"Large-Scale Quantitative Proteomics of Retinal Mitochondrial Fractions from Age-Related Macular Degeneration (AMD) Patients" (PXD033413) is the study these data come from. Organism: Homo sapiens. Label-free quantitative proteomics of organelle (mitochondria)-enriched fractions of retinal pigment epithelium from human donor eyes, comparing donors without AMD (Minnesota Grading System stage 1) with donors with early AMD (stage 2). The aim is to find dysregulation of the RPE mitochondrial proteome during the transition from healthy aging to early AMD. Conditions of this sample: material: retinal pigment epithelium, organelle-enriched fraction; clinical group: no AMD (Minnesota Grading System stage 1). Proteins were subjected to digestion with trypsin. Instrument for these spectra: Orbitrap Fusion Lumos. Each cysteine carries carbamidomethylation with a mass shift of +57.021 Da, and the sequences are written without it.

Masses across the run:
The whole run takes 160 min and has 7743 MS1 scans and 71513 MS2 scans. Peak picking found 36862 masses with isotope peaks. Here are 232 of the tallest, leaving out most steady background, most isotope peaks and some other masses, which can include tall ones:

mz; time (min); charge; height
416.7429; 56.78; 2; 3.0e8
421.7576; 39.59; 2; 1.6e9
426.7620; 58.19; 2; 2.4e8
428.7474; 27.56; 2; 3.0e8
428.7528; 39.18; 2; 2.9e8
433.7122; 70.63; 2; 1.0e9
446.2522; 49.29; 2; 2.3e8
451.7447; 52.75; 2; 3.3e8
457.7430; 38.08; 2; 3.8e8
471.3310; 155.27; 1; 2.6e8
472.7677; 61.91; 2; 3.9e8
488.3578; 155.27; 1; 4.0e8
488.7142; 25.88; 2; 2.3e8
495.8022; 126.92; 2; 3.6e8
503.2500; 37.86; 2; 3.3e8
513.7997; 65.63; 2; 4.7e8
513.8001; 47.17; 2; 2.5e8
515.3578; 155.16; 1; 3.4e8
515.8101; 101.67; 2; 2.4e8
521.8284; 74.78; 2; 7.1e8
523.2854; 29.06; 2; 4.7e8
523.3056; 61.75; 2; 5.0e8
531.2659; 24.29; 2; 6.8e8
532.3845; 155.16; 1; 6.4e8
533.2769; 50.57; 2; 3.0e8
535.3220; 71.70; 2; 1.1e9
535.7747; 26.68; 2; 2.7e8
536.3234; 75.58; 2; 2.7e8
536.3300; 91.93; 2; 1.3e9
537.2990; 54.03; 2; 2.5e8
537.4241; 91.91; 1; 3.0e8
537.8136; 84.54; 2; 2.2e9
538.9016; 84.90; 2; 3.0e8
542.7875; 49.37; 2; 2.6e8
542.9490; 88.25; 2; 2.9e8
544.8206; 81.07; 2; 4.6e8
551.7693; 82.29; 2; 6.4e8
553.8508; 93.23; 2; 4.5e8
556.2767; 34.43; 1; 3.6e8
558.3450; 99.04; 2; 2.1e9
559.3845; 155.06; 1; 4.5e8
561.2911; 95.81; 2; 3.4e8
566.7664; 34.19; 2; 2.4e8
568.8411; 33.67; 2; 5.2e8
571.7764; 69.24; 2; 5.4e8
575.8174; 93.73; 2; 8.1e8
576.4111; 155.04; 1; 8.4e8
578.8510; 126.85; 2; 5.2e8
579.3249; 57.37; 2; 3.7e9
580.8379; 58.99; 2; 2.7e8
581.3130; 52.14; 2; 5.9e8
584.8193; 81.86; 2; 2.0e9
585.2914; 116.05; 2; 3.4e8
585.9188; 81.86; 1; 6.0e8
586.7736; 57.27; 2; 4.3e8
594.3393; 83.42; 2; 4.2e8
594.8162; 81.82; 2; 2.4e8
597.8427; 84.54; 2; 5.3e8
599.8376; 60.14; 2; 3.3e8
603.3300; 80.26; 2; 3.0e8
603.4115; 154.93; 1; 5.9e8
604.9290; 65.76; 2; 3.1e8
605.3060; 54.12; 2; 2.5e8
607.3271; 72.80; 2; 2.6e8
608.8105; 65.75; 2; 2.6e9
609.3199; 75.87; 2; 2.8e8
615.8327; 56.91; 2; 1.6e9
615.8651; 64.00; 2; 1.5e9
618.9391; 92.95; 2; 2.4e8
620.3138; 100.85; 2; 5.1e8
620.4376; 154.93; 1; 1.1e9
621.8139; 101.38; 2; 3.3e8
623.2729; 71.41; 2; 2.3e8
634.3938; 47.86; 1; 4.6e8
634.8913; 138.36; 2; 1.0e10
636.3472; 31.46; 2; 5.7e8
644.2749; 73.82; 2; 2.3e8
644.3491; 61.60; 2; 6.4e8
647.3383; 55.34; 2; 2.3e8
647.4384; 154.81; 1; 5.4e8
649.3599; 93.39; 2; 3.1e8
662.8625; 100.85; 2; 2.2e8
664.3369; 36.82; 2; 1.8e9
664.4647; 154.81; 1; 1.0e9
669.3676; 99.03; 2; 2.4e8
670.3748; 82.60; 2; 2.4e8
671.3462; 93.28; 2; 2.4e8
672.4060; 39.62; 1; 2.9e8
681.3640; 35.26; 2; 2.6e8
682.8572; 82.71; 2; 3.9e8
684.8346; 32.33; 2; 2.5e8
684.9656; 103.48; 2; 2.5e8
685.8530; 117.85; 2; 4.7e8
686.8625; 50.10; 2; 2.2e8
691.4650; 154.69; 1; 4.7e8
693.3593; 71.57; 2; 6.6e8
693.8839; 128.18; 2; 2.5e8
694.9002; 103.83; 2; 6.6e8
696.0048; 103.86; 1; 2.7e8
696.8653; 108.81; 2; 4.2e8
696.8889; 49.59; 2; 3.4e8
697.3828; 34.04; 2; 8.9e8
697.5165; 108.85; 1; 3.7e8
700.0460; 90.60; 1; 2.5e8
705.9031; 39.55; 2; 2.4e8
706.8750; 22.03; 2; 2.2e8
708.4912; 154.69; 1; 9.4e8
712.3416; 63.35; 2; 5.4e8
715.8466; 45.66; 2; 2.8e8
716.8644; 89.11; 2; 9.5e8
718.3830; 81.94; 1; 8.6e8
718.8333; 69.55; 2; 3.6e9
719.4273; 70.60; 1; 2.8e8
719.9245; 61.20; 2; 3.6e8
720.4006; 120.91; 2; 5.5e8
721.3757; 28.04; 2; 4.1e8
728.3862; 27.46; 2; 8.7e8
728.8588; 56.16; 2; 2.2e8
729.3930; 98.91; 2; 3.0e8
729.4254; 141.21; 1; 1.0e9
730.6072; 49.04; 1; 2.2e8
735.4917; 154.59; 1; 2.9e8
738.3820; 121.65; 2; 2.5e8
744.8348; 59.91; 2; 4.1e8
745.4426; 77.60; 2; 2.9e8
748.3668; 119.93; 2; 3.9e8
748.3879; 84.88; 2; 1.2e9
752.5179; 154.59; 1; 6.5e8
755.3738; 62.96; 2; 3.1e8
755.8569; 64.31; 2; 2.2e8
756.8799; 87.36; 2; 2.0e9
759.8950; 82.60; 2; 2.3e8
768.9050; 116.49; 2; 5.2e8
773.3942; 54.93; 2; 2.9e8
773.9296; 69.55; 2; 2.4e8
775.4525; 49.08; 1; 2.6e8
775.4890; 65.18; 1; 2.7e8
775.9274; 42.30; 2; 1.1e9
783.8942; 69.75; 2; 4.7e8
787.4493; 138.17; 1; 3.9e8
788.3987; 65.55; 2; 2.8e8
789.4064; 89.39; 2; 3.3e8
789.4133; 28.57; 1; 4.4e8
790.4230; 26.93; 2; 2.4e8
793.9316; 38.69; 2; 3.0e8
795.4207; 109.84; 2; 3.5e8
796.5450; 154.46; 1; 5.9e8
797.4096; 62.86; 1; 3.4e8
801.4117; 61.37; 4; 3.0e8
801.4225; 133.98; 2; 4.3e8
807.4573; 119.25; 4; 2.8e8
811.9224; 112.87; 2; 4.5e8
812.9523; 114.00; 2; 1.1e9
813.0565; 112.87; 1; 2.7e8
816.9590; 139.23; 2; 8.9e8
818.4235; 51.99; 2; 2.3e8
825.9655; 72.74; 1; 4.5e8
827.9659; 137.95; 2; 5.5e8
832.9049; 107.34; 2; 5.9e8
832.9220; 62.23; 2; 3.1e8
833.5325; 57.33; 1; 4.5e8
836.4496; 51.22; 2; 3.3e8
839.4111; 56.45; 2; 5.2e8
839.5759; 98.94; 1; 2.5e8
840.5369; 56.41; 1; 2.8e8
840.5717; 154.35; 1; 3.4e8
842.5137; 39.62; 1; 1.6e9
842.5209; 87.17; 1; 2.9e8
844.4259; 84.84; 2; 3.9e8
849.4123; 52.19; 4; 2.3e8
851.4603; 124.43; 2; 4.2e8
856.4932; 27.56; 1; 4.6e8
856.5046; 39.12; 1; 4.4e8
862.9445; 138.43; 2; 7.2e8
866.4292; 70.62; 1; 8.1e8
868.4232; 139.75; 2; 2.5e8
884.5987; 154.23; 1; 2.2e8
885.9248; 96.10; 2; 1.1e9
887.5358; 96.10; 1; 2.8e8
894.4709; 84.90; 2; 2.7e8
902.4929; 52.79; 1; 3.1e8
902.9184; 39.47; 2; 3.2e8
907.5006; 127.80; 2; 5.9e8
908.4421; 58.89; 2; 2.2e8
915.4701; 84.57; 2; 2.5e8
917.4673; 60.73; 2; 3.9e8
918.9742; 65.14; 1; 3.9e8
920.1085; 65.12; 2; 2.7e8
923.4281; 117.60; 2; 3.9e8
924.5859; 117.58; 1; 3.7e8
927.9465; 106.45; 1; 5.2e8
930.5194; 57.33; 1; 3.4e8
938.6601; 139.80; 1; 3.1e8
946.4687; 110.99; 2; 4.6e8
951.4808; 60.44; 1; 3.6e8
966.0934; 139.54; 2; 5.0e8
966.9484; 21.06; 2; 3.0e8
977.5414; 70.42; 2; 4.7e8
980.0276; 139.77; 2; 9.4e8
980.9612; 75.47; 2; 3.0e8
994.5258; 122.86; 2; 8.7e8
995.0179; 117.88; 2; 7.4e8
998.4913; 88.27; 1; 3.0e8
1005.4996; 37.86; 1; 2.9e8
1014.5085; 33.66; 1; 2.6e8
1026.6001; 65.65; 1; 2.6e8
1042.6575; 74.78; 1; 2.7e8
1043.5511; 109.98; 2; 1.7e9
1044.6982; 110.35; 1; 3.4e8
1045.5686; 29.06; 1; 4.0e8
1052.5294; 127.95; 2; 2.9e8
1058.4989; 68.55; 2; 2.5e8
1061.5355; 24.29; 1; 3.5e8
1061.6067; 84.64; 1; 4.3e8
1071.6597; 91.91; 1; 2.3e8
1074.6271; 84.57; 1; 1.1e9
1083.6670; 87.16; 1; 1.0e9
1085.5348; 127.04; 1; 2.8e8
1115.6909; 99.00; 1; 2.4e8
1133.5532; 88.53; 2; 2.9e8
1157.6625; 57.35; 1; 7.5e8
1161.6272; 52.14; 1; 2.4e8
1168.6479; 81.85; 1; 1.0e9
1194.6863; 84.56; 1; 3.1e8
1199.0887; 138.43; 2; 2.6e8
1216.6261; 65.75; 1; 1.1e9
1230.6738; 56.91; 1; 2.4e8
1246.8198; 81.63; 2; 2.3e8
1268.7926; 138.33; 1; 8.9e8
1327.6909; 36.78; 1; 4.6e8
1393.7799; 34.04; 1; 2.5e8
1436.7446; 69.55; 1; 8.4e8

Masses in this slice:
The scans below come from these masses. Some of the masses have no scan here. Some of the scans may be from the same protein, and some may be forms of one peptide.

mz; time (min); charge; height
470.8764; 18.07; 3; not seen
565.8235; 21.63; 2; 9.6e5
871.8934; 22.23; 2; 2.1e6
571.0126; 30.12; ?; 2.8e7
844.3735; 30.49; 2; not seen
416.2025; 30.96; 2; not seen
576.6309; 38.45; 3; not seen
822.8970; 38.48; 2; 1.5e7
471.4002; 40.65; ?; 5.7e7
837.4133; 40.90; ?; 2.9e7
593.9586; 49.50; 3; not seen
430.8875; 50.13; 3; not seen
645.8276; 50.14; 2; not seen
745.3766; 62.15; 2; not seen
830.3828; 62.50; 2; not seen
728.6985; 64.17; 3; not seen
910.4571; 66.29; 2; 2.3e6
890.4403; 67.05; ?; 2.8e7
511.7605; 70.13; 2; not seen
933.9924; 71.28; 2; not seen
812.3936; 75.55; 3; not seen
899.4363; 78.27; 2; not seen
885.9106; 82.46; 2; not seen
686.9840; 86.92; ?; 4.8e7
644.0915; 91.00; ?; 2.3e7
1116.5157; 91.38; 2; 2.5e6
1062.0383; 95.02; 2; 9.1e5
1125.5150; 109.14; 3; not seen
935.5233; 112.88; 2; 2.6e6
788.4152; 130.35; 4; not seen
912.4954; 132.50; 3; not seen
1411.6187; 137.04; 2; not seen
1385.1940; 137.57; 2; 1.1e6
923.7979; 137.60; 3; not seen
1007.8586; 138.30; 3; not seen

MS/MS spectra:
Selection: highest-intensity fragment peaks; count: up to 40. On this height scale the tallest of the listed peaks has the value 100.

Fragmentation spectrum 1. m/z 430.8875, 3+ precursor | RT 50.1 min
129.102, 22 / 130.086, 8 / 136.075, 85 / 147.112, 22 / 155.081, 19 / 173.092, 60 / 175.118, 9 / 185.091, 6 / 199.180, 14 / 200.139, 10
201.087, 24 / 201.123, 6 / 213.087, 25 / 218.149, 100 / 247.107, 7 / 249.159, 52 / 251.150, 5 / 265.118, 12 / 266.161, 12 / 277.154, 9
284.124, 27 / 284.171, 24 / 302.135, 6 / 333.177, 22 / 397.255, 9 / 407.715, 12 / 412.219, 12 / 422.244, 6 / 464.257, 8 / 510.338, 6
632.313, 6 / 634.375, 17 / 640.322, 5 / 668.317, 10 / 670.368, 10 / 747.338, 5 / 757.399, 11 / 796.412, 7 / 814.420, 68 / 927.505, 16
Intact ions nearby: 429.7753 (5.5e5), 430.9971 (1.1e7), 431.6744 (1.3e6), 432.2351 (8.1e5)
Candidate sequences:
1. AEYLGSCLLHK (very high, 99%)
Protein: Long-chain-fatty-acid--CoA ligase 5 (ACSL5, Q9ULC5)
Interpreted peaks: 129.102 (y1-H2O), 130.086 (y1-NH3), 136.075 (immonium Y), 147.112 (y1), 173.092 (a2), 201.087 (b2), 249.159 (YL-CO internal), 251.150 (LH internal), 266.161 (y2-H2O), 277.154 (YL internal), 284.171 (y2), 397.255 (y3), 407.715 (y7++), 464.257 (y8++), 510.338 (y4), 670.368 (y5), 757.399 (y6), 796.412 (y7-H2O), 814.420 (y7), 927.505 (y8)

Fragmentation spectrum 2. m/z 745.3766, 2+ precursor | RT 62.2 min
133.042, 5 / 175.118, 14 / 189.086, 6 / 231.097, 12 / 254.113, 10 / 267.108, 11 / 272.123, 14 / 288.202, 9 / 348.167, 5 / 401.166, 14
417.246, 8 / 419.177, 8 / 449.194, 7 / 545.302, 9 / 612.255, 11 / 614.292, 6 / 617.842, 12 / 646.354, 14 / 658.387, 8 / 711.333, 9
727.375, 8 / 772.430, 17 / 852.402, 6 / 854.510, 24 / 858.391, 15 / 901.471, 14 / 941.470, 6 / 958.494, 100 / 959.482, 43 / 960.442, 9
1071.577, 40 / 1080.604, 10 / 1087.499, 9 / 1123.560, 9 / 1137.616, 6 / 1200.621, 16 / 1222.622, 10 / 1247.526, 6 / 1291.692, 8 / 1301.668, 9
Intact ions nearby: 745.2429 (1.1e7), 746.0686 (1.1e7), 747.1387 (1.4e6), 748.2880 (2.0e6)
Candidate sequences:
1. STTELGENLQELR (very high, 99%)
Protein: Utrophin (UTRN, P46939)
Interpreted peaks: 175.118 (y1), 189.086 (b2), 231.097 (TE internal), 272.123 (b3-H2O), 288.202 (y2), 401.166 (b4-H2O), 417.246 (y3), 419.177 (b4), 545.302 (y4), 658.387 (y5), 772.430 (y6), 901.471 (y7), 941.470 (y8-NH3), 958.494 (y8), 1071.577 (y9), 1200.621 (y10), 1301.668 (y11)
Probable second peptide in the scan: AQGPGPEPTLGPLTR (2+), giving 854.510 (y8), 1080.604 (y10), 1137.616 (y11), 1291.692 (y13)

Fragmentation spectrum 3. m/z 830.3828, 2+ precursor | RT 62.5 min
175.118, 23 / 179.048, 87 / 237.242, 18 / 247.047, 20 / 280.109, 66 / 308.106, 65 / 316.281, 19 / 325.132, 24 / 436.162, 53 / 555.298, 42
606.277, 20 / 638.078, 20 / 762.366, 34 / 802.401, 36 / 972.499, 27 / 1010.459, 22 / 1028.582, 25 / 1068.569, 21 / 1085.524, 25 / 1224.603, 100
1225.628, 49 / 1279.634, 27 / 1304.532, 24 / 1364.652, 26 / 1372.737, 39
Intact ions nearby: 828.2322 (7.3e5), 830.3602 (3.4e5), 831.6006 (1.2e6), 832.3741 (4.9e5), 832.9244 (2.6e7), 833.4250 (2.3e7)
Candidate sequences:
1. CFQPPIHQSLATTC (high, 90%)
Protein: Cytoplasmic FMR1-interacting protein 2 (CYFIP2, Q96F07)
Interpreted peaks: 179.048 (y1), 280.109 (a2), 308.106 (b2), 436.162 (b3), 1224.603 (y11), 1279.634 (b11)

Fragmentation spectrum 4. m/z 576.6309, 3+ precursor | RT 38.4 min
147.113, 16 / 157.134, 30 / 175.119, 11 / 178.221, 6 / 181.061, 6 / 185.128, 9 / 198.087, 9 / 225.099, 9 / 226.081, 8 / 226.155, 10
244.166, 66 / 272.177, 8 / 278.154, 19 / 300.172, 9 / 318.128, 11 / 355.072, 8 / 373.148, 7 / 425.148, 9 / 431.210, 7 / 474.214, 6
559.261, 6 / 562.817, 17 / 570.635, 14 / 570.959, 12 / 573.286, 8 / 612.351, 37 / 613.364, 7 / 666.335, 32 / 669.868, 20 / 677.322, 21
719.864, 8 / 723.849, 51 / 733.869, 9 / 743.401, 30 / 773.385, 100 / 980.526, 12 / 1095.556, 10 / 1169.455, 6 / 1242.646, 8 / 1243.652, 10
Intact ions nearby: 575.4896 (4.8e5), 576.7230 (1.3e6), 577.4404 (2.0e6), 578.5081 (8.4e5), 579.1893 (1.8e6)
Candidate sequences:
1. QNFDVRPQSGANGLPK (high, 90%)
Protein: Sarcoplasmic/endoplasmic reticulum calcium ATPase regulator ARLN (ARLN, Q8WVX3)
Interpreted peaks: 147.113 (y1), 225.099 (b2-H2O), 226.081 (b2-NH3), 226.155 (y2-H2O), 244.166 (y2), 373.148 (b3-NH3), 562.817 (y11++), 570.635 (prec-H2O+++), 570.959 (prec-NH3+++), 612.351 (y12++), 669.868 (y13++), 677.322 (b13-H2O++), 733.869 (b14-H2O++), 743.401 (y8)

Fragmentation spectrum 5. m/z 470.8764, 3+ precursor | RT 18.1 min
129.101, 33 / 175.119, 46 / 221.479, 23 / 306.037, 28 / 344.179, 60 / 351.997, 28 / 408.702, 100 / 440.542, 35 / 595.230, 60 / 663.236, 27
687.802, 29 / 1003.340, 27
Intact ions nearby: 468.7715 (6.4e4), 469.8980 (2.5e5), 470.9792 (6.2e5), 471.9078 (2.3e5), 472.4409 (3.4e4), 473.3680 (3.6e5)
Candidate sequences:
1. CYRDEGSRPDR (high, 90%)
Protein: Aspartate--tRNA ligase, mitochondrial (DARS2, Q6PI48)
Interpreted peaks: 175.119 (y1), 344.179 (y6++), 408.702 (y7++), 595.230 (b4)

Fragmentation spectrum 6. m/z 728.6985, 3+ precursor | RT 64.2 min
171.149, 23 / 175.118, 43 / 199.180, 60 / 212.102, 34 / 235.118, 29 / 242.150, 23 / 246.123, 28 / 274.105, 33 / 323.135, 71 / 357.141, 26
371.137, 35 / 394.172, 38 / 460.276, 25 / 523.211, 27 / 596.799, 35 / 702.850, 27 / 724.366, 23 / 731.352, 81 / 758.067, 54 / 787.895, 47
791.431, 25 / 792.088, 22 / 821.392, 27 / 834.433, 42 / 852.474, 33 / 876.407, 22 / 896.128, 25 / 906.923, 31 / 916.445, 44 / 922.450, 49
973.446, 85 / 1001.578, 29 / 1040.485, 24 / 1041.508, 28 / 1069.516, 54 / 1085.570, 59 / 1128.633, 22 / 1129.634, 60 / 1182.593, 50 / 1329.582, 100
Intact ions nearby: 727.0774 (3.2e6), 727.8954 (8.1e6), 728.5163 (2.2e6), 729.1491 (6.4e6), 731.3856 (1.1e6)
Candidate sequences:
1. LLQQMLKPGSDPDEGDEALK (low, 60%)
2. other (low, 40%)
Protein: Inositol 1,4,5-trisphosphate-gated calcium channel ITPR2 (ITPR2, Q14571), if the peptide is right
Interpreted peaks: 199.180 (a2), 357.141 (PGSD internal), 460.276 (y4), 876.407 (y8), 906.923 (y17-NH3++), 973.446 (y9), 1329.582 (y13)

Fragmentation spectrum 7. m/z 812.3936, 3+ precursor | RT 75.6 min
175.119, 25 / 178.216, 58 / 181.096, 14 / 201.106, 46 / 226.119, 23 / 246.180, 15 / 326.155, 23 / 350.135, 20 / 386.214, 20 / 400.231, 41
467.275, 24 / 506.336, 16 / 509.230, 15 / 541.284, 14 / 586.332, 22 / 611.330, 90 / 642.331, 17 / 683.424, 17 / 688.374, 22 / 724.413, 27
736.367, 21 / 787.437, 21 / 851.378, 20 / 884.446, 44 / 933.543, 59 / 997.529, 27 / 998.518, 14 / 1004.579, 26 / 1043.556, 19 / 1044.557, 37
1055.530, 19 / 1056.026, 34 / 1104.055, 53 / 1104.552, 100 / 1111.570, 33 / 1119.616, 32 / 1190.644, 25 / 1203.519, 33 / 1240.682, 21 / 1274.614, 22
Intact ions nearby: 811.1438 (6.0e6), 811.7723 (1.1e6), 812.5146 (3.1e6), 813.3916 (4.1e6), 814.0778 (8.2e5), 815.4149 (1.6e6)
Candidate sequences:
1. MPPPQAFTCNTADAPSKDIFVK (high, 90%)
Protein: Mitochondrial Rho GTPase 1 (RHOT1, Q8IXI2)
Interpreted peaks: 201.106 (a2), 246.180 (y2), 326.155 (b3), 467.275 (y8++), 506.336 (y4), 642.331 (PPQAFT internal), 736.367 (y20+++), 933.543 (y8), 1004.579 (y9), 1055.530 (y19++), 1056.026 (y19++ iso1), 1104.055 (y20++), 1104.552 (y20++ iso1), 1119.616 (y10), 1190.644 (y11)

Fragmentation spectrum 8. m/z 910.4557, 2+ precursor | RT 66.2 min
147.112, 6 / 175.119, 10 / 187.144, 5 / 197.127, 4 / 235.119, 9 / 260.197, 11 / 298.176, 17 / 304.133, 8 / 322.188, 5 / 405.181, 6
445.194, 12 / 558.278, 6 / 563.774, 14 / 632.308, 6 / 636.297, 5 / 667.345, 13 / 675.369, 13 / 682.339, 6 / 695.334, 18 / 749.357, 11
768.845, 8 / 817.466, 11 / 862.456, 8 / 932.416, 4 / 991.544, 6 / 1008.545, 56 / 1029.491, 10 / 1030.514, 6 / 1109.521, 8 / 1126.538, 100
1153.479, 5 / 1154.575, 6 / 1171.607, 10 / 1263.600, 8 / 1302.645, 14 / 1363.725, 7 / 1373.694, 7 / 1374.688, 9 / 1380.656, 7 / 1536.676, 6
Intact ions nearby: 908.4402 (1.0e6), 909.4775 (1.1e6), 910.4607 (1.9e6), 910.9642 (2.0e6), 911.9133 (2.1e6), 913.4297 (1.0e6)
Candidate sequences:
1. LTTMAMYPHVTQADLK (high, 90%)
Protein: Mitochondrial Rho GTPase 1 (RHOT1, Q8IXI2)
Interpreted peaks: 147.112 (y1), 187.144 (a2), 197.127 (b2-H2O), 260.197 (y2), 298.176 (b3-H2O), 304.133 (TMA internal), 405.181 (TTMA internal), 675.369 (y6), 1008.545 (y9), 1154.575 (y10-NH3), 1171.607 (y10), 1302.645 (y11), 1373.694 (y12), 1374.688 (y12 iso1)

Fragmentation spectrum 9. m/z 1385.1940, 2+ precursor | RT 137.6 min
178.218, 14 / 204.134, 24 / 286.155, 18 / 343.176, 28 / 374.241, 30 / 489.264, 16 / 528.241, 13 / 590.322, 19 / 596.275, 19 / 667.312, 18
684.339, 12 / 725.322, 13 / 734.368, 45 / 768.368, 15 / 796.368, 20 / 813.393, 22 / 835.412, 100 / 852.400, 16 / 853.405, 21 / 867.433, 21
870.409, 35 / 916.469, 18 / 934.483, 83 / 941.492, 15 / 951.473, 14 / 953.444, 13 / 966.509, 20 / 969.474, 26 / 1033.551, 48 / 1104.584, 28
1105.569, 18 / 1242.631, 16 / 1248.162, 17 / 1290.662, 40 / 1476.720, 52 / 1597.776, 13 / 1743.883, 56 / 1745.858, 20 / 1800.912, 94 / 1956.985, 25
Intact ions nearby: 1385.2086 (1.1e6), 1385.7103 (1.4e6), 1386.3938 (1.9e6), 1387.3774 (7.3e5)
Candidate sequences:
1. VWGVGNEAGVGPGLGEWAVVTGSTDGIGK (very high, 99%)
Protein: Very-long-chain 3-oxoacyl-CoA reductase (HSD17B12, Q53GQ0)
Interpreted peaks: 204.134 (y2), 286.155 (b2), 343.176 (b3), 374.241 (y4), 489.264 (y5), 590.322 (y6), 596.275 (b6-NH3), 725.322 (b7-NH3), 734.368 (y8), 796.368 (b8-NH3), 813.393 (b8), 835.412 (y9), 852.400 (b9-H2O), 870.409 (b9), 916.469 (y10-H2O), 934.483 (y10), 941.492 (y20-H2O++), 951.473 (b10-H2O), 969.474 (b10), 1033.551 (y11), 1104.584 (y12), 1242.631 (y27++), 1290.662 (y13), 1476.720 (y15), 1743.883 (y18), 1800.912 (y19), 1956.985 (y21)

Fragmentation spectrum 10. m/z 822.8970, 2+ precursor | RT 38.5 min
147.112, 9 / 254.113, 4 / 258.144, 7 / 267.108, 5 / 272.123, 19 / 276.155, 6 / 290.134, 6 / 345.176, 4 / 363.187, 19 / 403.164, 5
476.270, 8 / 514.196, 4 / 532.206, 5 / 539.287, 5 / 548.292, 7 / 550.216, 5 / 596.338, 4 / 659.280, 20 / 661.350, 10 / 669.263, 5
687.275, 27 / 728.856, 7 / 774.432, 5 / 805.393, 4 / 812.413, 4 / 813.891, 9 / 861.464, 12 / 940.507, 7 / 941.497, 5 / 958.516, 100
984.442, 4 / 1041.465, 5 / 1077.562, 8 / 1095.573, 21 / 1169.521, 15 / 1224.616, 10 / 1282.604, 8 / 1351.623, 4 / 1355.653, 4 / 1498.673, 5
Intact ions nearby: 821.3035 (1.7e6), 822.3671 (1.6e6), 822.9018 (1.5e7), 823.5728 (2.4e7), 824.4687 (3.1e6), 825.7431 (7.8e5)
Candidate sequences:
1. STTMEHPSLGQLSEK (very high, 99%)
Protein: Integrin beta-8 (ITGB8, P26012)
Interpreted peaks: 147.112 (y1), 258.144 (y2-H2O), 267.108 (EH internal), 272.123 (b3-H2O), 276.155 (y2), 290.134 (b3), 345.176 (y3-H2O), 363.187 (y3), 403.164 (b4-H2O), 476.270 (y4), 532.206 (b5-H2O), 539.287 (y10-H2O++), 548.292 (y10++), 550.216 (b5), 596.338 (PSLGQL internal), 659.280 (a6), 661.350 (y6), 669.263 (b6-H2O), 687.275 (b6), 728.856 (y13++), 774.432 (y7), 813.891 (prec-H2O++), 861.464 (y8), 940.507 (y9-H2O), 941.497 (y9-NH3), 958.516 (y9), 984.442 (b9), 1041.465 (b10), 1077.562 (y10-H2O), 1095.573 (y10), 1169.521 (b11), 1224.616 (y11), 1282.604 (b12), 1351.623 (b13-H2O), 1355.653 (y12), 1498.673 (b14)

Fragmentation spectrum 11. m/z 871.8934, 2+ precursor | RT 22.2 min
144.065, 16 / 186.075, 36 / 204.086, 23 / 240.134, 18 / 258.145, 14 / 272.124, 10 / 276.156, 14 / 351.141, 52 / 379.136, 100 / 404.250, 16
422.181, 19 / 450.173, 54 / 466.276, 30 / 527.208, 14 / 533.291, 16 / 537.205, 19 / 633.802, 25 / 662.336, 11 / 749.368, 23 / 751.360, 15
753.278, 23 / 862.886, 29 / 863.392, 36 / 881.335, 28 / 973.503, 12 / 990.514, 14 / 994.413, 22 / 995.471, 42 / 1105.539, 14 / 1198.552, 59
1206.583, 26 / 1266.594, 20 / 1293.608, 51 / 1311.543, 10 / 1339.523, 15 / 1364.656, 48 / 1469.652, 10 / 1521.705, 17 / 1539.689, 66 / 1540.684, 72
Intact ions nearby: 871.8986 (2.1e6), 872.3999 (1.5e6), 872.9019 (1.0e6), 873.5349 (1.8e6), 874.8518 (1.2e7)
Candidate sequences:
1. SN[Ammonia-loss]GHASTDQLSEEKEK (moderate, 70%)
2. other (very low, 30%)
Protein: Ras-related protein Rab-27A (RAB27A, P51159), if the peptide is right
Interpreted peaks: 258.145 (y2-H2O), 276.156 (y2), 351.141 (a4), 379.136 (b4), 404.250 (y3), 422.181 (a5), 450.173 (b5), 533.291 (y4), 537.205 (b6), 662.336 (y5), 749.368 (y6), 751.360 (y13++), 753.278 (b8), 862.886 (prec-H2O++), 863.392 (prec-NH3++), 881.335 (b9), 990.514 (y8), 994.413 (b10), 1105.539 (y9), 1206.583 (y10), 1293.608 (y11), 1311.543 (a13), 1339.523 (b13), 1364.656 (y12)

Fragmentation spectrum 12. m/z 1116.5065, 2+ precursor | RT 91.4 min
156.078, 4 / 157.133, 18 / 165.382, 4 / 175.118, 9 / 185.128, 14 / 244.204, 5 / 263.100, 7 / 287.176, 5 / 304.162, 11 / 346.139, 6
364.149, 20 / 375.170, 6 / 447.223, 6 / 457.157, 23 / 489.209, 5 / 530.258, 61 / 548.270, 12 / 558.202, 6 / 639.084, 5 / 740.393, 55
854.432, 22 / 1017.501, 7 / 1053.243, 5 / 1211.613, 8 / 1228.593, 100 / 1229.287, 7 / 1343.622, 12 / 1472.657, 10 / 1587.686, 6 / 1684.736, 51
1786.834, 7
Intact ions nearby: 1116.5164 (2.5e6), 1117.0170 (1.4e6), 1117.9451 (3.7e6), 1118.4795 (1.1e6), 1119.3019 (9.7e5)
Candidate sequences:
1. AIFDTPDEDPNYNPLPEER (very high, 99%)
Protein: Derlin-2 (DERL2, Q9GZP9)
Interpreted peaks: 157.133 (a2), 175.118 (y1), 185.128 (b2), 263.100 (FD internal), 304.162 (y2), 346.139 (FDT-H2O internal), 364.149 (FDT internal), 447.223 (b4), 457.157 (PDED internal), 489.209 (PNYN internal), 530.258 (y4), 548.270 (b5), 740.393 (y6), 854.432 (y7), 1017.501 (y8), 1228.593 (y10), 1343.622 (y11), 1472.657 (y12), 1587.686 (y13), 1684.736 (y14)

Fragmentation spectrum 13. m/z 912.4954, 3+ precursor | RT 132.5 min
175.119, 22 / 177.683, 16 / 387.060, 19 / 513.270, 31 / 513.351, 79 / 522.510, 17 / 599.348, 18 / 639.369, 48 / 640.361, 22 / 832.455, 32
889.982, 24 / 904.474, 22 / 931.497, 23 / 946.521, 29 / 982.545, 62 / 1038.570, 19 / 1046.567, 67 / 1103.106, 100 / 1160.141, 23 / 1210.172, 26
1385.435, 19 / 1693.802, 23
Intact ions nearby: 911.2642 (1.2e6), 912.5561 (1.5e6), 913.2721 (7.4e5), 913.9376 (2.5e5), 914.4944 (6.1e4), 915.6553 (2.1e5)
Candidate sequences:
1. ASGTTLLEALDCILPPTRPTDKPLR (high, 90%)
Protein: Elongation factor 1-alpha 1 (EEF1A1, P68104) (or a close relative)
Interpreted peaks: 175.119 (y1), 513.270 (b6-H2O), 513.351 (y4), 639.369 (y11++), 889.982 (y15++), 946.521 (y16++), 1046.567 (y18++), 1103.106 (y19++), 1210.172 (y21++)

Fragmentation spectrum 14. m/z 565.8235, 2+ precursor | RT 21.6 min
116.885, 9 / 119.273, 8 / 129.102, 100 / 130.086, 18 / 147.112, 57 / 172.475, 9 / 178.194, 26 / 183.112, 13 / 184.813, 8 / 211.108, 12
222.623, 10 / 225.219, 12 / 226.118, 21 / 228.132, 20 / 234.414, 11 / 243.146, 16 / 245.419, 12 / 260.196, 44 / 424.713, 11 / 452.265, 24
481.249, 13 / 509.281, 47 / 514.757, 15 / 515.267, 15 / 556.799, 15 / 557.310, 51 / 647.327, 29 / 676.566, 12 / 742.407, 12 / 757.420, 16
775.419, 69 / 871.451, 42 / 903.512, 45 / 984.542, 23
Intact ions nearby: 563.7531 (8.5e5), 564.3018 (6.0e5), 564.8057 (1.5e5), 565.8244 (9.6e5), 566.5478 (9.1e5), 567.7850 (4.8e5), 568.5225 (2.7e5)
Candidate sequences:
1. LNKKEEELK (very high, 99%)
Protein: Gap junction alpha-1 protein (GJA1, P17302)
Interpreted peaks: 129.102 (y1-H2O), 130.086 (y1-NH3), 147.112 (y1), 211.108 (b2-NH3), 228.132 (b2), 243.146 (NK internal), 260.196 (y2), 452.265 (y7++), 509.281 (y8++), 557.310 (prec-NH3++), 647.327 (y5), 742.407 (b6), 775.419 (y6), 871.451 (b7), 903.512 (y7), 984.542 (b8)

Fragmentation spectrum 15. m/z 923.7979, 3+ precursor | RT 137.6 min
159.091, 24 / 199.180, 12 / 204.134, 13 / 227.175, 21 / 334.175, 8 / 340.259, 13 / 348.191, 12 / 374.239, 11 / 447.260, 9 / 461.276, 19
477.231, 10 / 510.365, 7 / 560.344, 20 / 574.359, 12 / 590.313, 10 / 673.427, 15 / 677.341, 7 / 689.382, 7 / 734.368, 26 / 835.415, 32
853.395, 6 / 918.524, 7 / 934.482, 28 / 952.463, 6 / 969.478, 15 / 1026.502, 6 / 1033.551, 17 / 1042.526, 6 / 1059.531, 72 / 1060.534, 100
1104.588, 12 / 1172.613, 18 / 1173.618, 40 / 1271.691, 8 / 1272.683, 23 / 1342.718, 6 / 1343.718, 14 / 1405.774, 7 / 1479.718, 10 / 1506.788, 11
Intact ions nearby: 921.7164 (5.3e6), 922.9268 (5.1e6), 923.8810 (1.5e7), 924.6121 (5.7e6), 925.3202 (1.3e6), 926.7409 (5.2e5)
Same neutral mass as scan 9, at another charge and at about the same time. The peaks in common include that scan's y2, y4, y6, y8, y9, y10, y11 and y12.
Candidate sequences:
1. VWGVGNEAGVGPGLGEWAVVTGSTDGIGK (high, 90%)
Protein: Very-long-chain 3-oxoacyl-CoA reductase (HSD17B12, Q53GQ0)
Interpreted peaks: 159.091 (immonium W), 204.134 (y2), 374.239 (y4), 590.313 (y6), 677.341 (y7), 734.368 (y8), 835.415 (y9), 934.482 (y10), 969.478 (b10), 1026.502 (b11), 1033.551 (y11), 1104.588 (y12), 1479.718 (b16)
Probable second peptide in the scan: LLIYAVLPTGDVIGDSAK (2+), giving 227.175 (b2), 340.259 (b3), 477.231 (y5), 574.359 (b5), 673.427 (b6), 689.382 (y7), 1059.531 (y11), 1172.613 (y12), 1342.718 (y14)

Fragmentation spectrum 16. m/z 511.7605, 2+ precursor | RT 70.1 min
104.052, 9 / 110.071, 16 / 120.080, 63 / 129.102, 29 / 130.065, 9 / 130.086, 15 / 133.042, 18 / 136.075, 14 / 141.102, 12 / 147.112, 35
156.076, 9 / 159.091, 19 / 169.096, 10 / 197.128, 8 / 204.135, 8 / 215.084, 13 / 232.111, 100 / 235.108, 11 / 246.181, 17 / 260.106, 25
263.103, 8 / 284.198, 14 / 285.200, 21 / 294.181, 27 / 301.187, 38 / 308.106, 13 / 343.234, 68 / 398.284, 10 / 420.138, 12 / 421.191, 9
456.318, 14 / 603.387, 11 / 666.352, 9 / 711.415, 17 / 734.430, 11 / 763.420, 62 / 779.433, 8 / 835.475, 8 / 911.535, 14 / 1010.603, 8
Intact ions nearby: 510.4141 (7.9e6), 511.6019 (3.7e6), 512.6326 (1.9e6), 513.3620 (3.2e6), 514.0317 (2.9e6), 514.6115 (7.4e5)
Candidate sequences:
1. CVCFLPVK (very high, 99%)
Protein: Trimeric intracellular cation channel type A (TMEM38A, Q9H6F2)
Interpreted peaks: 120.080 (immonium F), 129.102 (y1-H2O), 130.086 (y1-NH3), 133.042 (a1), 147.112 (y1), 197.128 (PV internal), 232.111 (a2), 246.181 (y2), 260.106 (b2), 308.106 (CF internal), 343.234 (y3), 420.138 (b3), 421.191 (CFL internal), 456.318 (y4), 603.387 (y5), 763.420 (y6)

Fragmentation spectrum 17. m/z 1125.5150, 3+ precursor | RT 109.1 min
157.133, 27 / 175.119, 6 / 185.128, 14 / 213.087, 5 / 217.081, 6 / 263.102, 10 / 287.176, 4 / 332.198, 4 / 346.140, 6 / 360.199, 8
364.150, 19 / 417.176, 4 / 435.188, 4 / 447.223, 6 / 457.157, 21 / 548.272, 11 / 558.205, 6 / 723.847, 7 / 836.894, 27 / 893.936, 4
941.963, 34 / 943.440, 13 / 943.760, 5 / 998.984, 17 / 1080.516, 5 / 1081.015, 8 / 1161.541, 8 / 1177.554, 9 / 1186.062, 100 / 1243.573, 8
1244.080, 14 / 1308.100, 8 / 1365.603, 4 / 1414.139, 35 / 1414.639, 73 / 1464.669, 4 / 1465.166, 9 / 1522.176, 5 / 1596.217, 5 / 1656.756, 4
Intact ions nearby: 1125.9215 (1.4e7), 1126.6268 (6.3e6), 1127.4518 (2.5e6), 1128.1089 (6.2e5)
Against scan 12, the neutral mass is about 1142.52 Da heavier. The peaks in common include scan 12's b2, b4, b5 and y1.
Candidate sequences:
1. AIFDTPDEDPNYNPLPEERPGGFAWGEGQR (very high, 99%)
Protein: Derlin-2 (DERL2, Q9GZP9)
Interpreted peaks: 157.133 (a2), 175.119 (y1), 185.128 (b2), 213.087 (PD internal), 217.081 (DT internal), 263.102 (FD internal), 332.198 (b3), 346.140 (FDT-H2O internal), 360.199 (y3), 364.150 (FDT internal), 447.223 (b4), 457.157 (PDED internal), 548.272 (b5), 723.847 (y13++), 836.894 (y15++), 941.963 (y17++), 998.984 (y18++), 1080.516 (y19++), 1081.015 (y19++ iso1), 1161.541 (y11), 1177.554 (y21-NH3++), 1186.062 (y21++), 1243.573 (y22++), 1244.080 (y22++ iso1), 1308.100 (y23++), 1365.603 (y24++), 1414.139 (y25++), 1414.639 (y25++ iso1), 1464.669 (y26++), 1465.166 (y26++ iso1), 1522.176 (y27++)

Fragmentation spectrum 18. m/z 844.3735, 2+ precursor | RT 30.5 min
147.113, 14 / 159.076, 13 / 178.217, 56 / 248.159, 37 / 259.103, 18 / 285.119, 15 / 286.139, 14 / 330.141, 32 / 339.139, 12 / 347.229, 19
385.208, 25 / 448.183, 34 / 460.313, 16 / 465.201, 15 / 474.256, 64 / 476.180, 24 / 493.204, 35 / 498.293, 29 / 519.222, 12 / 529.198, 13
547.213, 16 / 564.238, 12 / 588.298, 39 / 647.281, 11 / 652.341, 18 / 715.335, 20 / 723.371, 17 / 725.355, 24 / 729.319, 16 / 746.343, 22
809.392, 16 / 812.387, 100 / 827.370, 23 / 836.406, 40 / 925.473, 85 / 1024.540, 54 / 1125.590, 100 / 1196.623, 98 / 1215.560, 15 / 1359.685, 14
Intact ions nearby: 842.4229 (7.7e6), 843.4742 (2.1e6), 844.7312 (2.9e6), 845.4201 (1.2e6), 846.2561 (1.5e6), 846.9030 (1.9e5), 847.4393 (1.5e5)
Candidate sequences: no confident match
Seems to contain ions of: ASGNYATVISHNPETK (2+), giving 147.113 (y1), 159.076 (b2), 248.159 (y2), 330.141 (b4), 474.256 (y4), 493.204 (b5), 564.238 (b6), 588.298 (y5), 725.355 (y6), 812.387 (y7), 925.473 (y8), 1024.540 (y9), 1125.590 (y10), 1196.623 (y11), 1359.685 (y12)

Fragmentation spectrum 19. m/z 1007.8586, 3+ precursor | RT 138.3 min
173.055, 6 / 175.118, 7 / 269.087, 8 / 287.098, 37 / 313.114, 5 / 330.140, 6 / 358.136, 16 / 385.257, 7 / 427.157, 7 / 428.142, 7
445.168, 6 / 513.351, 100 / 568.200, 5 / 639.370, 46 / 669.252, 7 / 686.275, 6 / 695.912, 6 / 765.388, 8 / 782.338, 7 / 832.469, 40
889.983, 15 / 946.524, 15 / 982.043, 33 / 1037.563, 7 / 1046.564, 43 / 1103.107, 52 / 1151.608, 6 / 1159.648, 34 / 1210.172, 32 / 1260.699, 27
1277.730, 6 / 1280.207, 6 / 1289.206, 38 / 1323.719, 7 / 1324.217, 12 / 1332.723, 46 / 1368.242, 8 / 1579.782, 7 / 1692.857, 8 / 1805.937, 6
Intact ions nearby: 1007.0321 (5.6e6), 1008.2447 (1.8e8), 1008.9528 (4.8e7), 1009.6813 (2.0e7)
Against scan 13, the neutral mass is about 286.09 Da heavier. The peaks in common include that scan's y1, y4, y11++, y15++, y16++, y18++, y19++ and y21++.
Candidate sequences:
1. DGNASGTTLLEALDCILPPTRPTDKPLR (very high, 99%)
Protein: Elongation factor 1-alpha 1 (EEF1A1, P68104) (or a close relative)
Interpreted peaks: 173.055 (b2), 175.118 (y1), 269.087 (b3-H2O), 287.098 (b3), 330.140 (a4), 358.136 (b4), 385.257 (y3), 427.157 (b5-H2O), 428.142 (b5-NH3), 445.168 (b5), 513.351 (y4), 639.370 (y11++), 686.275 (b8-H2O), 695.912 (y12++), 832.469 (y14++), 889.983 (y15++), 946.524 (y16++), 982.043 (y17++), 1037.563 (y18-H2O++), 1046.564 (y18++), 1103.107 (y19++), 1159.648 (y20++), 1210.172 (y21++), 1260.699 (y22++), 1277.730 (y11), 1280.207 (y23-H2O++), 1289.206 (y23++), 1323.719 (y24-H2O++), 1324.217 (y24-NH3++), 1332.723 (y24++), 1368.242 (y25++)

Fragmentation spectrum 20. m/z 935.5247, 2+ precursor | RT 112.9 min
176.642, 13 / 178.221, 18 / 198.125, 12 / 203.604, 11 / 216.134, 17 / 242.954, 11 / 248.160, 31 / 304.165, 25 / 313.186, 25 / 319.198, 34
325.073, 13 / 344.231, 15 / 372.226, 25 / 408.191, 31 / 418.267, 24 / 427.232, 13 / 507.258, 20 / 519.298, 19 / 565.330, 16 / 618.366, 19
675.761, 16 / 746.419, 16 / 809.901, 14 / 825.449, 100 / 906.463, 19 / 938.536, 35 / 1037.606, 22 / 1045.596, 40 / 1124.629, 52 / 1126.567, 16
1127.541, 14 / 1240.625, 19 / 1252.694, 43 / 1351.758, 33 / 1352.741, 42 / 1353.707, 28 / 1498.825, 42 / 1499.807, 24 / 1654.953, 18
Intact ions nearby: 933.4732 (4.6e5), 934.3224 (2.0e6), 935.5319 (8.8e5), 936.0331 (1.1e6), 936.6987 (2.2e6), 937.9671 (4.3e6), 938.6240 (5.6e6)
Candidate sequences:
1. SKGVFVQSVLPYFVATK (very high, 99%)
Protein: Very-long-chain 3-oxoacyl-CoA reductase (HSD17B12, Q53GQ0)
Interpreted peaks: 198.125 (b2-H2O), 216.134 (b2), 248.160 (y2), 304.165 (GVF internal), 319.198 (y3), 344.231 (a4), 372.226 (b4), 408.191 (PYF internal), 418.267 (y4), 507.258 (PYFV internal), 519.298 (b5), 565.330 (y5), 618.366 (b6), 746.419 (b7), 825.449 (y7), 938.536 (y8), 1037.606 (y9), 1045.596 (b10), 1124.629 (y10), 1252.694 (y11), 1351.758 (y12), 1498.825 (y13)

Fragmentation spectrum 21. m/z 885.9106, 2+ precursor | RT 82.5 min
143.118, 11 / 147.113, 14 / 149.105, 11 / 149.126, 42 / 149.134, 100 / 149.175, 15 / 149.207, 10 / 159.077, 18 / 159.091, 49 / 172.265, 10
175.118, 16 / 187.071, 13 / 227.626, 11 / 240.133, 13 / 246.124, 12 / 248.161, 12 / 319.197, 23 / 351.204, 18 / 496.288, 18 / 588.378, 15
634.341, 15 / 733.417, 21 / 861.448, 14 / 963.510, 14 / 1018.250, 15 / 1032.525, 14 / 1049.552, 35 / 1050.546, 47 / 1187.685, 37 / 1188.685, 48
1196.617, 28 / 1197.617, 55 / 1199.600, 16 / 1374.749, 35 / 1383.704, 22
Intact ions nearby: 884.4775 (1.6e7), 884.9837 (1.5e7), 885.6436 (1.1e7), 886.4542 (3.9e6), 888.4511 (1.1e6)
Candidate sequences:
1. GENSWFSTQ[Deamidated]VDTVATK (high, 95%)
Protein: Amino acid transporter heavy chain SLC3A2 (SLC3A2, P08195)
Interpreted peaks: 147.113 (y1), 159.077 (a2), 159.091 (immonium W), 187.071 (b2), 248.161 (y2), 319.197 (y3), 634.341 (y6), 733.417 (y7), 963.510 (y9), 1032.525 (y10-H2O), 1050.546 (y10), 1197.617 (y11), 1383.704 (y12)

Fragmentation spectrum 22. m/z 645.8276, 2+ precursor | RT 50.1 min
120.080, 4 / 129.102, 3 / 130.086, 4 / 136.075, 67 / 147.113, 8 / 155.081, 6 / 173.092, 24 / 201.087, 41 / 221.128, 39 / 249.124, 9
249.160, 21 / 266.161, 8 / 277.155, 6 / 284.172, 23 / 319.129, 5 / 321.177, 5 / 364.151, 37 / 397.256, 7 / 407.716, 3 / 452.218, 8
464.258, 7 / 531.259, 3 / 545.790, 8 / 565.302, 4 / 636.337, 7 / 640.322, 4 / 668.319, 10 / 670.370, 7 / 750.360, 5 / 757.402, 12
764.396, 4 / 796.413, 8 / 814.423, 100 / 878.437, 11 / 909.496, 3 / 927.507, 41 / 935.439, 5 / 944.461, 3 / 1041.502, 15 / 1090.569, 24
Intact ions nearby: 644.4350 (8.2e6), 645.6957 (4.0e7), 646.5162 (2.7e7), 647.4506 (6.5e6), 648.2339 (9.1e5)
The same neutral mass as scan 1, at another charge and at about the same time. The peaks in common include that scan's y2, y3, y5, y6, y7, y7++, y8 and y8++.
Candidate sequences:
1. AEYLGSCLLHK (very high, 99%)
Protein: Long-chain-fatty-acid--CoA ligase 5 (ACSL5, Q9ULC5)
Interpreted peaks: 129.102 (y1-H2O), 130.086 (y1-NH3), 136.075 (immonium Y), 147.113 (y1), 173.092 (a2), 201.087 (b2), 249.160 (YL-CO internal), 266.161 (y2-H2O), 277.155 (YL internal), 284.172 (y2), 364.151 (b3), 397.256 (y3), 407.716 (y7++), 464.258 (y8++), 545.790 (y9++), 670.370 (y5), 757.402 (y6), 796.413 (y7-H2O), 814.423 (y7), 909.496 (y8-H2O), 927.507 (y8), 1090.569 (y9)
Probable second peptide in the scan: TFYNQAIMSSK (2+), giving 249.124 (b2), 321.177 (y3), 452.218 (y4), 565.302 (y5), 636.337 (y6), 764.396 (y7), 878.437 (y8), 1041.502 (y9)

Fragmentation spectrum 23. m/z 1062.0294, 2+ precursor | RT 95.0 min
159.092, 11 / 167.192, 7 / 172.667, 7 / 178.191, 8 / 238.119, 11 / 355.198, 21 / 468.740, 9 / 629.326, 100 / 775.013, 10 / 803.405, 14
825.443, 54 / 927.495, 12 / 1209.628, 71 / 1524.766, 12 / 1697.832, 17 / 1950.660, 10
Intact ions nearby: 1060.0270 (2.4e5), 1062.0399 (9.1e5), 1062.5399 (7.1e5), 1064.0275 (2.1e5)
Candidate sequences:
1. APSVASSWQPWTPVPQAGEK (high, 90%)
Protein: Pleckstrin homology domain-containing family A member 2 (PLEKHA2, Q9HB19)
Interpreted peaks: 159.092 (immonium W), 238.119 (b3-H2O), 355.198 (b4), 629.326 (y6), 825.443 (y8), 1209.628 (y11), 1697.832 (y15)

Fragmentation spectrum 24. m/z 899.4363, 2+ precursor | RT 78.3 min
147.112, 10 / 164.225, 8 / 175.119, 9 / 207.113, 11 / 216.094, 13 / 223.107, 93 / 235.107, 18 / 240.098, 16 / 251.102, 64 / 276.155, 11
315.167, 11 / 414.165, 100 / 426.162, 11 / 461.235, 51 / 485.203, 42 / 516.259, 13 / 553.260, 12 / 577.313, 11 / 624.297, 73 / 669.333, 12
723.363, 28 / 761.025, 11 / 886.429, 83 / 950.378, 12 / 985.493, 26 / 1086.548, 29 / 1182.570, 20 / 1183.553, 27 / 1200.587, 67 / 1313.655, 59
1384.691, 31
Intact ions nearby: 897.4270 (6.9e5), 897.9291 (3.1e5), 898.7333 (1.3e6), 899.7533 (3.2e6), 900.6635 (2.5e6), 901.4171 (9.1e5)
Candidate sequences:
1. SYYAINTVYVYGQEK (very high, 99%)
Protein: Mitochondrial Rho GTPase 1 (RHOT1, Q8IXI2)
Interpreted peaks: 147.112 (y1), 207.113 (YA-CO internal), 223.107 (a2), 235.107 (YA internal), 251.102 (b2), 276.155 (y2), 315.167 (NTV internal), 414.165 (b3), 461.235 (y4), 485.203 (b4), 624.297 (y5), 723.363 (y6), 886.429 (y7), 985.493 (y8), 1086.548 (y9), 1182.570 (y10-H2O), 1183.553 (y10-NH3), 1200.587 (y10), 1313.655 (y11), 1384.691 (y12)

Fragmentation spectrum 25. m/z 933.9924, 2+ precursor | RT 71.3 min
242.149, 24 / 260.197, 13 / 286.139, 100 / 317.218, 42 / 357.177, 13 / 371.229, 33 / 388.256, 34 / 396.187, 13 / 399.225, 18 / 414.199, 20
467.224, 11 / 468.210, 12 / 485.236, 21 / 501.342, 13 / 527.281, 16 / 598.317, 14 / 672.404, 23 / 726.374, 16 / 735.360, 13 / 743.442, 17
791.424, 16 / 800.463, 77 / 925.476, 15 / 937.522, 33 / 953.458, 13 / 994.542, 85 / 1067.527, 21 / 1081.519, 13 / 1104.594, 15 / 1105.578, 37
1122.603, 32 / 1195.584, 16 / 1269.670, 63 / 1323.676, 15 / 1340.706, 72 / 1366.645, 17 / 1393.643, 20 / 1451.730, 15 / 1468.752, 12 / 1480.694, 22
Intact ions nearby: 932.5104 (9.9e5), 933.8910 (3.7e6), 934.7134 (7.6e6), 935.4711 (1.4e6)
Candidate sequences:
1. IGDLQAFQGHGAGNLAGLK (very high, 99%)
Protein: Amino acid transporter heavy chain SLC3A2 (SLC3A2, P08195)
Interpreted peaks: 242.149 (LQ internal), 260.197 (y2), 286.139 (b3), 317.218 (y3), 357.177 (DLQ internal), 371.229 (y4-NH3), 388.256 (y4), 399.225 (b4), 414.199 (GDLQ internal), 501.342 (y5), 527.281 (b5), 598.317 (b6), 672.404 (y7), 726.374 (y15-NH3++), 743.442 (y8), 791.424 (y16++), 800.463 (y9), 925.476 (prec-NH3++), 937.522 (y10), 994.542 (y11), 1067.527 (b10), 1105.578 (y12-NH3), 1122.603 (y12), 1195.584 (b12), 1269.670 (y13), 1323.676 (y14-NH3), 1340.706 (y14), 1366.645 (b14), 1451.730 (y15-NH3), 1468.752 (y15)

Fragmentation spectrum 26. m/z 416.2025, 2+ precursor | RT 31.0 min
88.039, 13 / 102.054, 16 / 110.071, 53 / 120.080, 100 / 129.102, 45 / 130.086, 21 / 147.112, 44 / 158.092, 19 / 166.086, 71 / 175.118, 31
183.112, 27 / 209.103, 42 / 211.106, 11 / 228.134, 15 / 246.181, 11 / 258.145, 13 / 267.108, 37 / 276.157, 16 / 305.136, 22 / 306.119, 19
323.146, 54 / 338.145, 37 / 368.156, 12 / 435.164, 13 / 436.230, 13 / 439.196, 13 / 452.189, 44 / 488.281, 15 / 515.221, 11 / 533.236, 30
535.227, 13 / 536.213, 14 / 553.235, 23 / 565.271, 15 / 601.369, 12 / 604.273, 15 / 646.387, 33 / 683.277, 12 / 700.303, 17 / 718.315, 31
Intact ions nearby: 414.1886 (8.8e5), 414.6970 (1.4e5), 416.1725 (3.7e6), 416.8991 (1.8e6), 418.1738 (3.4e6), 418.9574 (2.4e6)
Candidate sequences:
1. LNAHETF (very high, 99%)
Protein: Integrin beta-8 (ITGB8, P26012)
Interpreted peaks: 102.054 (immonium E), 110.071 (immonium H), 120.080 (immonium F), 166.086 (y1), 211.106 (b2-NH3), 228.134 (b2), 323.146 (NAH internal), 338.145 (AHE internal), 368.156 (HET internal), 436.230 (b4), 439.196 (AHET internal), 452.189 (NAHE internal), 515.221 (y4-H2O), 533.236 (y4), 565.271 (b5), 604.273 (y5), 700.303 (y6-H2O), 718.315 (y6)

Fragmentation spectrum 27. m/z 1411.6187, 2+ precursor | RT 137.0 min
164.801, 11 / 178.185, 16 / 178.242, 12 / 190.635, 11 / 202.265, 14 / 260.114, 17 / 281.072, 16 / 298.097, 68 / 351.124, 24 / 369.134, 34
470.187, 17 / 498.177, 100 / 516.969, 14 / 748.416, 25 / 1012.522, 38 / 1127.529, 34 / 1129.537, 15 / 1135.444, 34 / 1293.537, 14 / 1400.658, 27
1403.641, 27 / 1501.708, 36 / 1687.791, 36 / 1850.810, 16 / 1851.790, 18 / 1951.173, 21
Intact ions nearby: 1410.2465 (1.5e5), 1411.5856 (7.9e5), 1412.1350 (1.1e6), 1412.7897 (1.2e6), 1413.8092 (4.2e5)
Candidate sequences:
1. HCAEPFTEYWTCIDYTGQQLFR (high, 90%)
Protein: NADH dehydrogenase [ubiquinone] 1 alpha subcomplex subunit 8 (NDUFA8, P51970)
Interpreted peaks: 298.097 (b2), 351.124 (b3-H2O), 369.134 (b3), 498.177 (b4), 748.416 (y6), 1012.522 (y8), 1135.444 (b9), 1400.658 (y11), 1501.708 (y12), 1687.791 (y13)

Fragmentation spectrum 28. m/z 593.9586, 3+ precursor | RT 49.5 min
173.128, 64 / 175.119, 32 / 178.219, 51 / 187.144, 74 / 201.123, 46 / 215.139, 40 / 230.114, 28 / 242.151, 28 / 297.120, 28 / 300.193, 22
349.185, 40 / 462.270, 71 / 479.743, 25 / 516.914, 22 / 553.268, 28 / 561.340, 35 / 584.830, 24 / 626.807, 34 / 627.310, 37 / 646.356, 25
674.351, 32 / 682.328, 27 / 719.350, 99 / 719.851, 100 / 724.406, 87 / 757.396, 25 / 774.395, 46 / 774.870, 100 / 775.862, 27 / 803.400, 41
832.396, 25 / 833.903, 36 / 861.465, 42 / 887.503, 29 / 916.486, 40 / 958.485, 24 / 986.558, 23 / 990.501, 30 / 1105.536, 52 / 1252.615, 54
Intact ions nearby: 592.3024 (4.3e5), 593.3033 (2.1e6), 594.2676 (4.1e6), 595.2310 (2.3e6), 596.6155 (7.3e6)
Candidate sequences:
1. ITQGQFDEHYVLSSR (very high, 99%)
Protein: Creatine kinase S-type, mitochondrial (CKMT2, P17540)
Interpreted peaks: 173.128 (LS-CO internal), 175.119 (y1), 187.144 (a2), 201.123 (LS internal), 215.139 (b2), 230.114 (TQ internal), 300.193 (VLS internal), 349.185 (y3), 462.270 (y4), 553.268 (y9++), 561.340 (y5), 626.807 (y10++), 627.310 (y10++ iso1), 682.328 (y11-NH3++), 719.350 (y12++), 719.851 (y12++ iso1), 724.406 (y6), 774.870 (y13-NH3++), 833.903 (y14++), 861.465 (y7), 990.501 (y8), 1105.536 (y9), 1252.615 (y10)

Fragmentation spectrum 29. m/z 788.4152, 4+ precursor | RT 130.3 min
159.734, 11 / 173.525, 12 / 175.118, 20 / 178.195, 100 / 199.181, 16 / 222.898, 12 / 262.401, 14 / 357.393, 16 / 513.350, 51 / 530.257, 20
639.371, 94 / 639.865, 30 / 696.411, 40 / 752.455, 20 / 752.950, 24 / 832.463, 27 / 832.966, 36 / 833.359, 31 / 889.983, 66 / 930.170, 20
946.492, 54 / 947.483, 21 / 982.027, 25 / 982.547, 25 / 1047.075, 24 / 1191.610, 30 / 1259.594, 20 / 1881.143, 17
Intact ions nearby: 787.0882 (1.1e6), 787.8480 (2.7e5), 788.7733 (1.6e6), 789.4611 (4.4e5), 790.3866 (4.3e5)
Candidate sequences:
1. KDGN[Deamidated]ASGTTLLEALDCILPPTRPTDKPLR (very low, 30%)
2. other (moderate, 70%)
Protein: Elongation factor 1-alpha 1 (EEF1A1, P68104) (or a close relative), if the peptide is right
Interpreted peaks: 175.118 (y1), 513.350 (y4), 639.371 (y11++), 752.455 (y13++), 832.463 (y14++), 832.966 (y14++ iso1), 833.359 (b9), 889.983 (y15++), 982.027 (y17++), 1259.594 (b13)

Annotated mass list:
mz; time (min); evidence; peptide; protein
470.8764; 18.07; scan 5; CYRDEGSRPDR; DARS2
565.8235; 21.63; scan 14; LNKKEEELK; GJA1
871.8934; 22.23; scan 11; SN[Ammonia-loss]GHASTDQLSEEKEK (uncertain); RAB27A, if the peptide is right
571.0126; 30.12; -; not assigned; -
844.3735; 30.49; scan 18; not assigned; -
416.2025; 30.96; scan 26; LNAHETF; ITGB8
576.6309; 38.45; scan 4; QNFDVRPQSGANGLPK; ARLN
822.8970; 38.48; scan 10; STTMEHPSLGQLSEK; ITGB8
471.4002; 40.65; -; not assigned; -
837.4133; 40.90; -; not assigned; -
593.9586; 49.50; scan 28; ITQGQFDEHYVLSSR; CKMT2
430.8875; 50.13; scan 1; AEYLGSCLLHK; ACSL5
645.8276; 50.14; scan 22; AEYLGSCLLHK; ACSL5
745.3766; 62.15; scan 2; STTELGENLQELR; UTRN
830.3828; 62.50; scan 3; CFQPPIHQSLATTC; CYFIP2
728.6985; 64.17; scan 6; LLQQMLKPGSDPDEGDEALK (uncertain); ITPR2, if the peptide is right
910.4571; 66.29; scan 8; LTTMAMYPHVTQADLK; RHOT1
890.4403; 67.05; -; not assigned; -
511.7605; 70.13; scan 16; CVCFLPVK; TMEM38A
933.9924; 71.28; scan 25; IGDLQAFQGHGAGNLAGLK; SLC3A2
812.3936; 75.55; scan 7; MPPPQAFTCNTADAPSKDIFVK; RHOT1
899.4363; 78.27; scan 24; SYYAINTVYVYGQEK; RHOT1
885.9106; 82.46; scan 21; GENSWFSTQ[Deamidated]VDTVATK; SLC3A2
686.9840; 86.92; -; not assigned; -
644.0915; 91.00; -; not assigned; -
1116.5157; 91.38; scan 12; AIFDTPDEDPNYNPLPEER; DERL2
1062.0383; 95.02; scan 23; APSVASSWQPWTPVPQAGEK; PLEKHA2
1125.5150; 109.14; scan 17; AIFDTPDEDPNYNPLPEERPGGFAWGEGQR; DERL2
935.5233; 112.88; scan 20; SKGVFVQSVLPYFVATK; HSD17B12
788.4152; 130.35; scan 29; KDGN[Deamidated]ASGTTLLEALDCILPPTRPTDKPLR (only a guess); EEF1A1 (or a close relative), if the peptide is right
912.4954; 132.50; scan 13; ASGTTLLEALDCILPPTRPTDKPLR; EEF1A1 (or a close relative)
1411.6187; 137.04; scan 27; HCAEPFTEYWTCIDYTGQQLFR; NDUFA8
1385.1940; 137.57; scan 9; VWGVGNEAGVGPGLGEWAVVTGSTDGIGK; HSD17B12
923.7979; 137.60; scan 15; VWGVGNEAGVGPGLGEWAVVTGSTDGIGK; HSD17B12
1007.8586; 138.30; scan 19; DGNASGTTLLEALDCILPPTRPTDKPLR; EEF1A1 (or a close relative)

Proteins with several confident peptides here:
- Scans 7, 8 and 24: 3 peptides of Mitochondrial Rho GTPase 1 (RHOT1, Q8IXI2). These scans cover residues 455-469 and 551-588 of its 618 residues.
- Scans 9, 15 and 20: 2 peptides of Very-long-chain 3-oxoacyl-CoA reductase (HSD17B12, Q53GQ0). These scans cover residues 36-64 and 222-238 of its 312 residues.
- Scans 10 and 26: 2 peptides of Integrin beta-8 (ITGB8, P26012). These scans cover residues 317-331 and 759-765 of its 769 residues.
- Scans 12 and 17: 2 peptides of Derlin-2 (DERL2, Q9GZP9). These scans cover residues 207-236 of its 239 residues.
- Scans 13 and 19: 2 peptides of Elongation factor 1-alpha 1 (EEF1A1, P68104). These scans cover residues 220-247 of its 462 residues. Each could also come from a close relative. Scan 29 may belong here too.
- Scans 21 and 25: 2 peptides of Amino acid transporter heavy chain SLC3A2 (SLC3A2, P08195). These scans cover residues 227-245 and 314-329 of its 630 residues.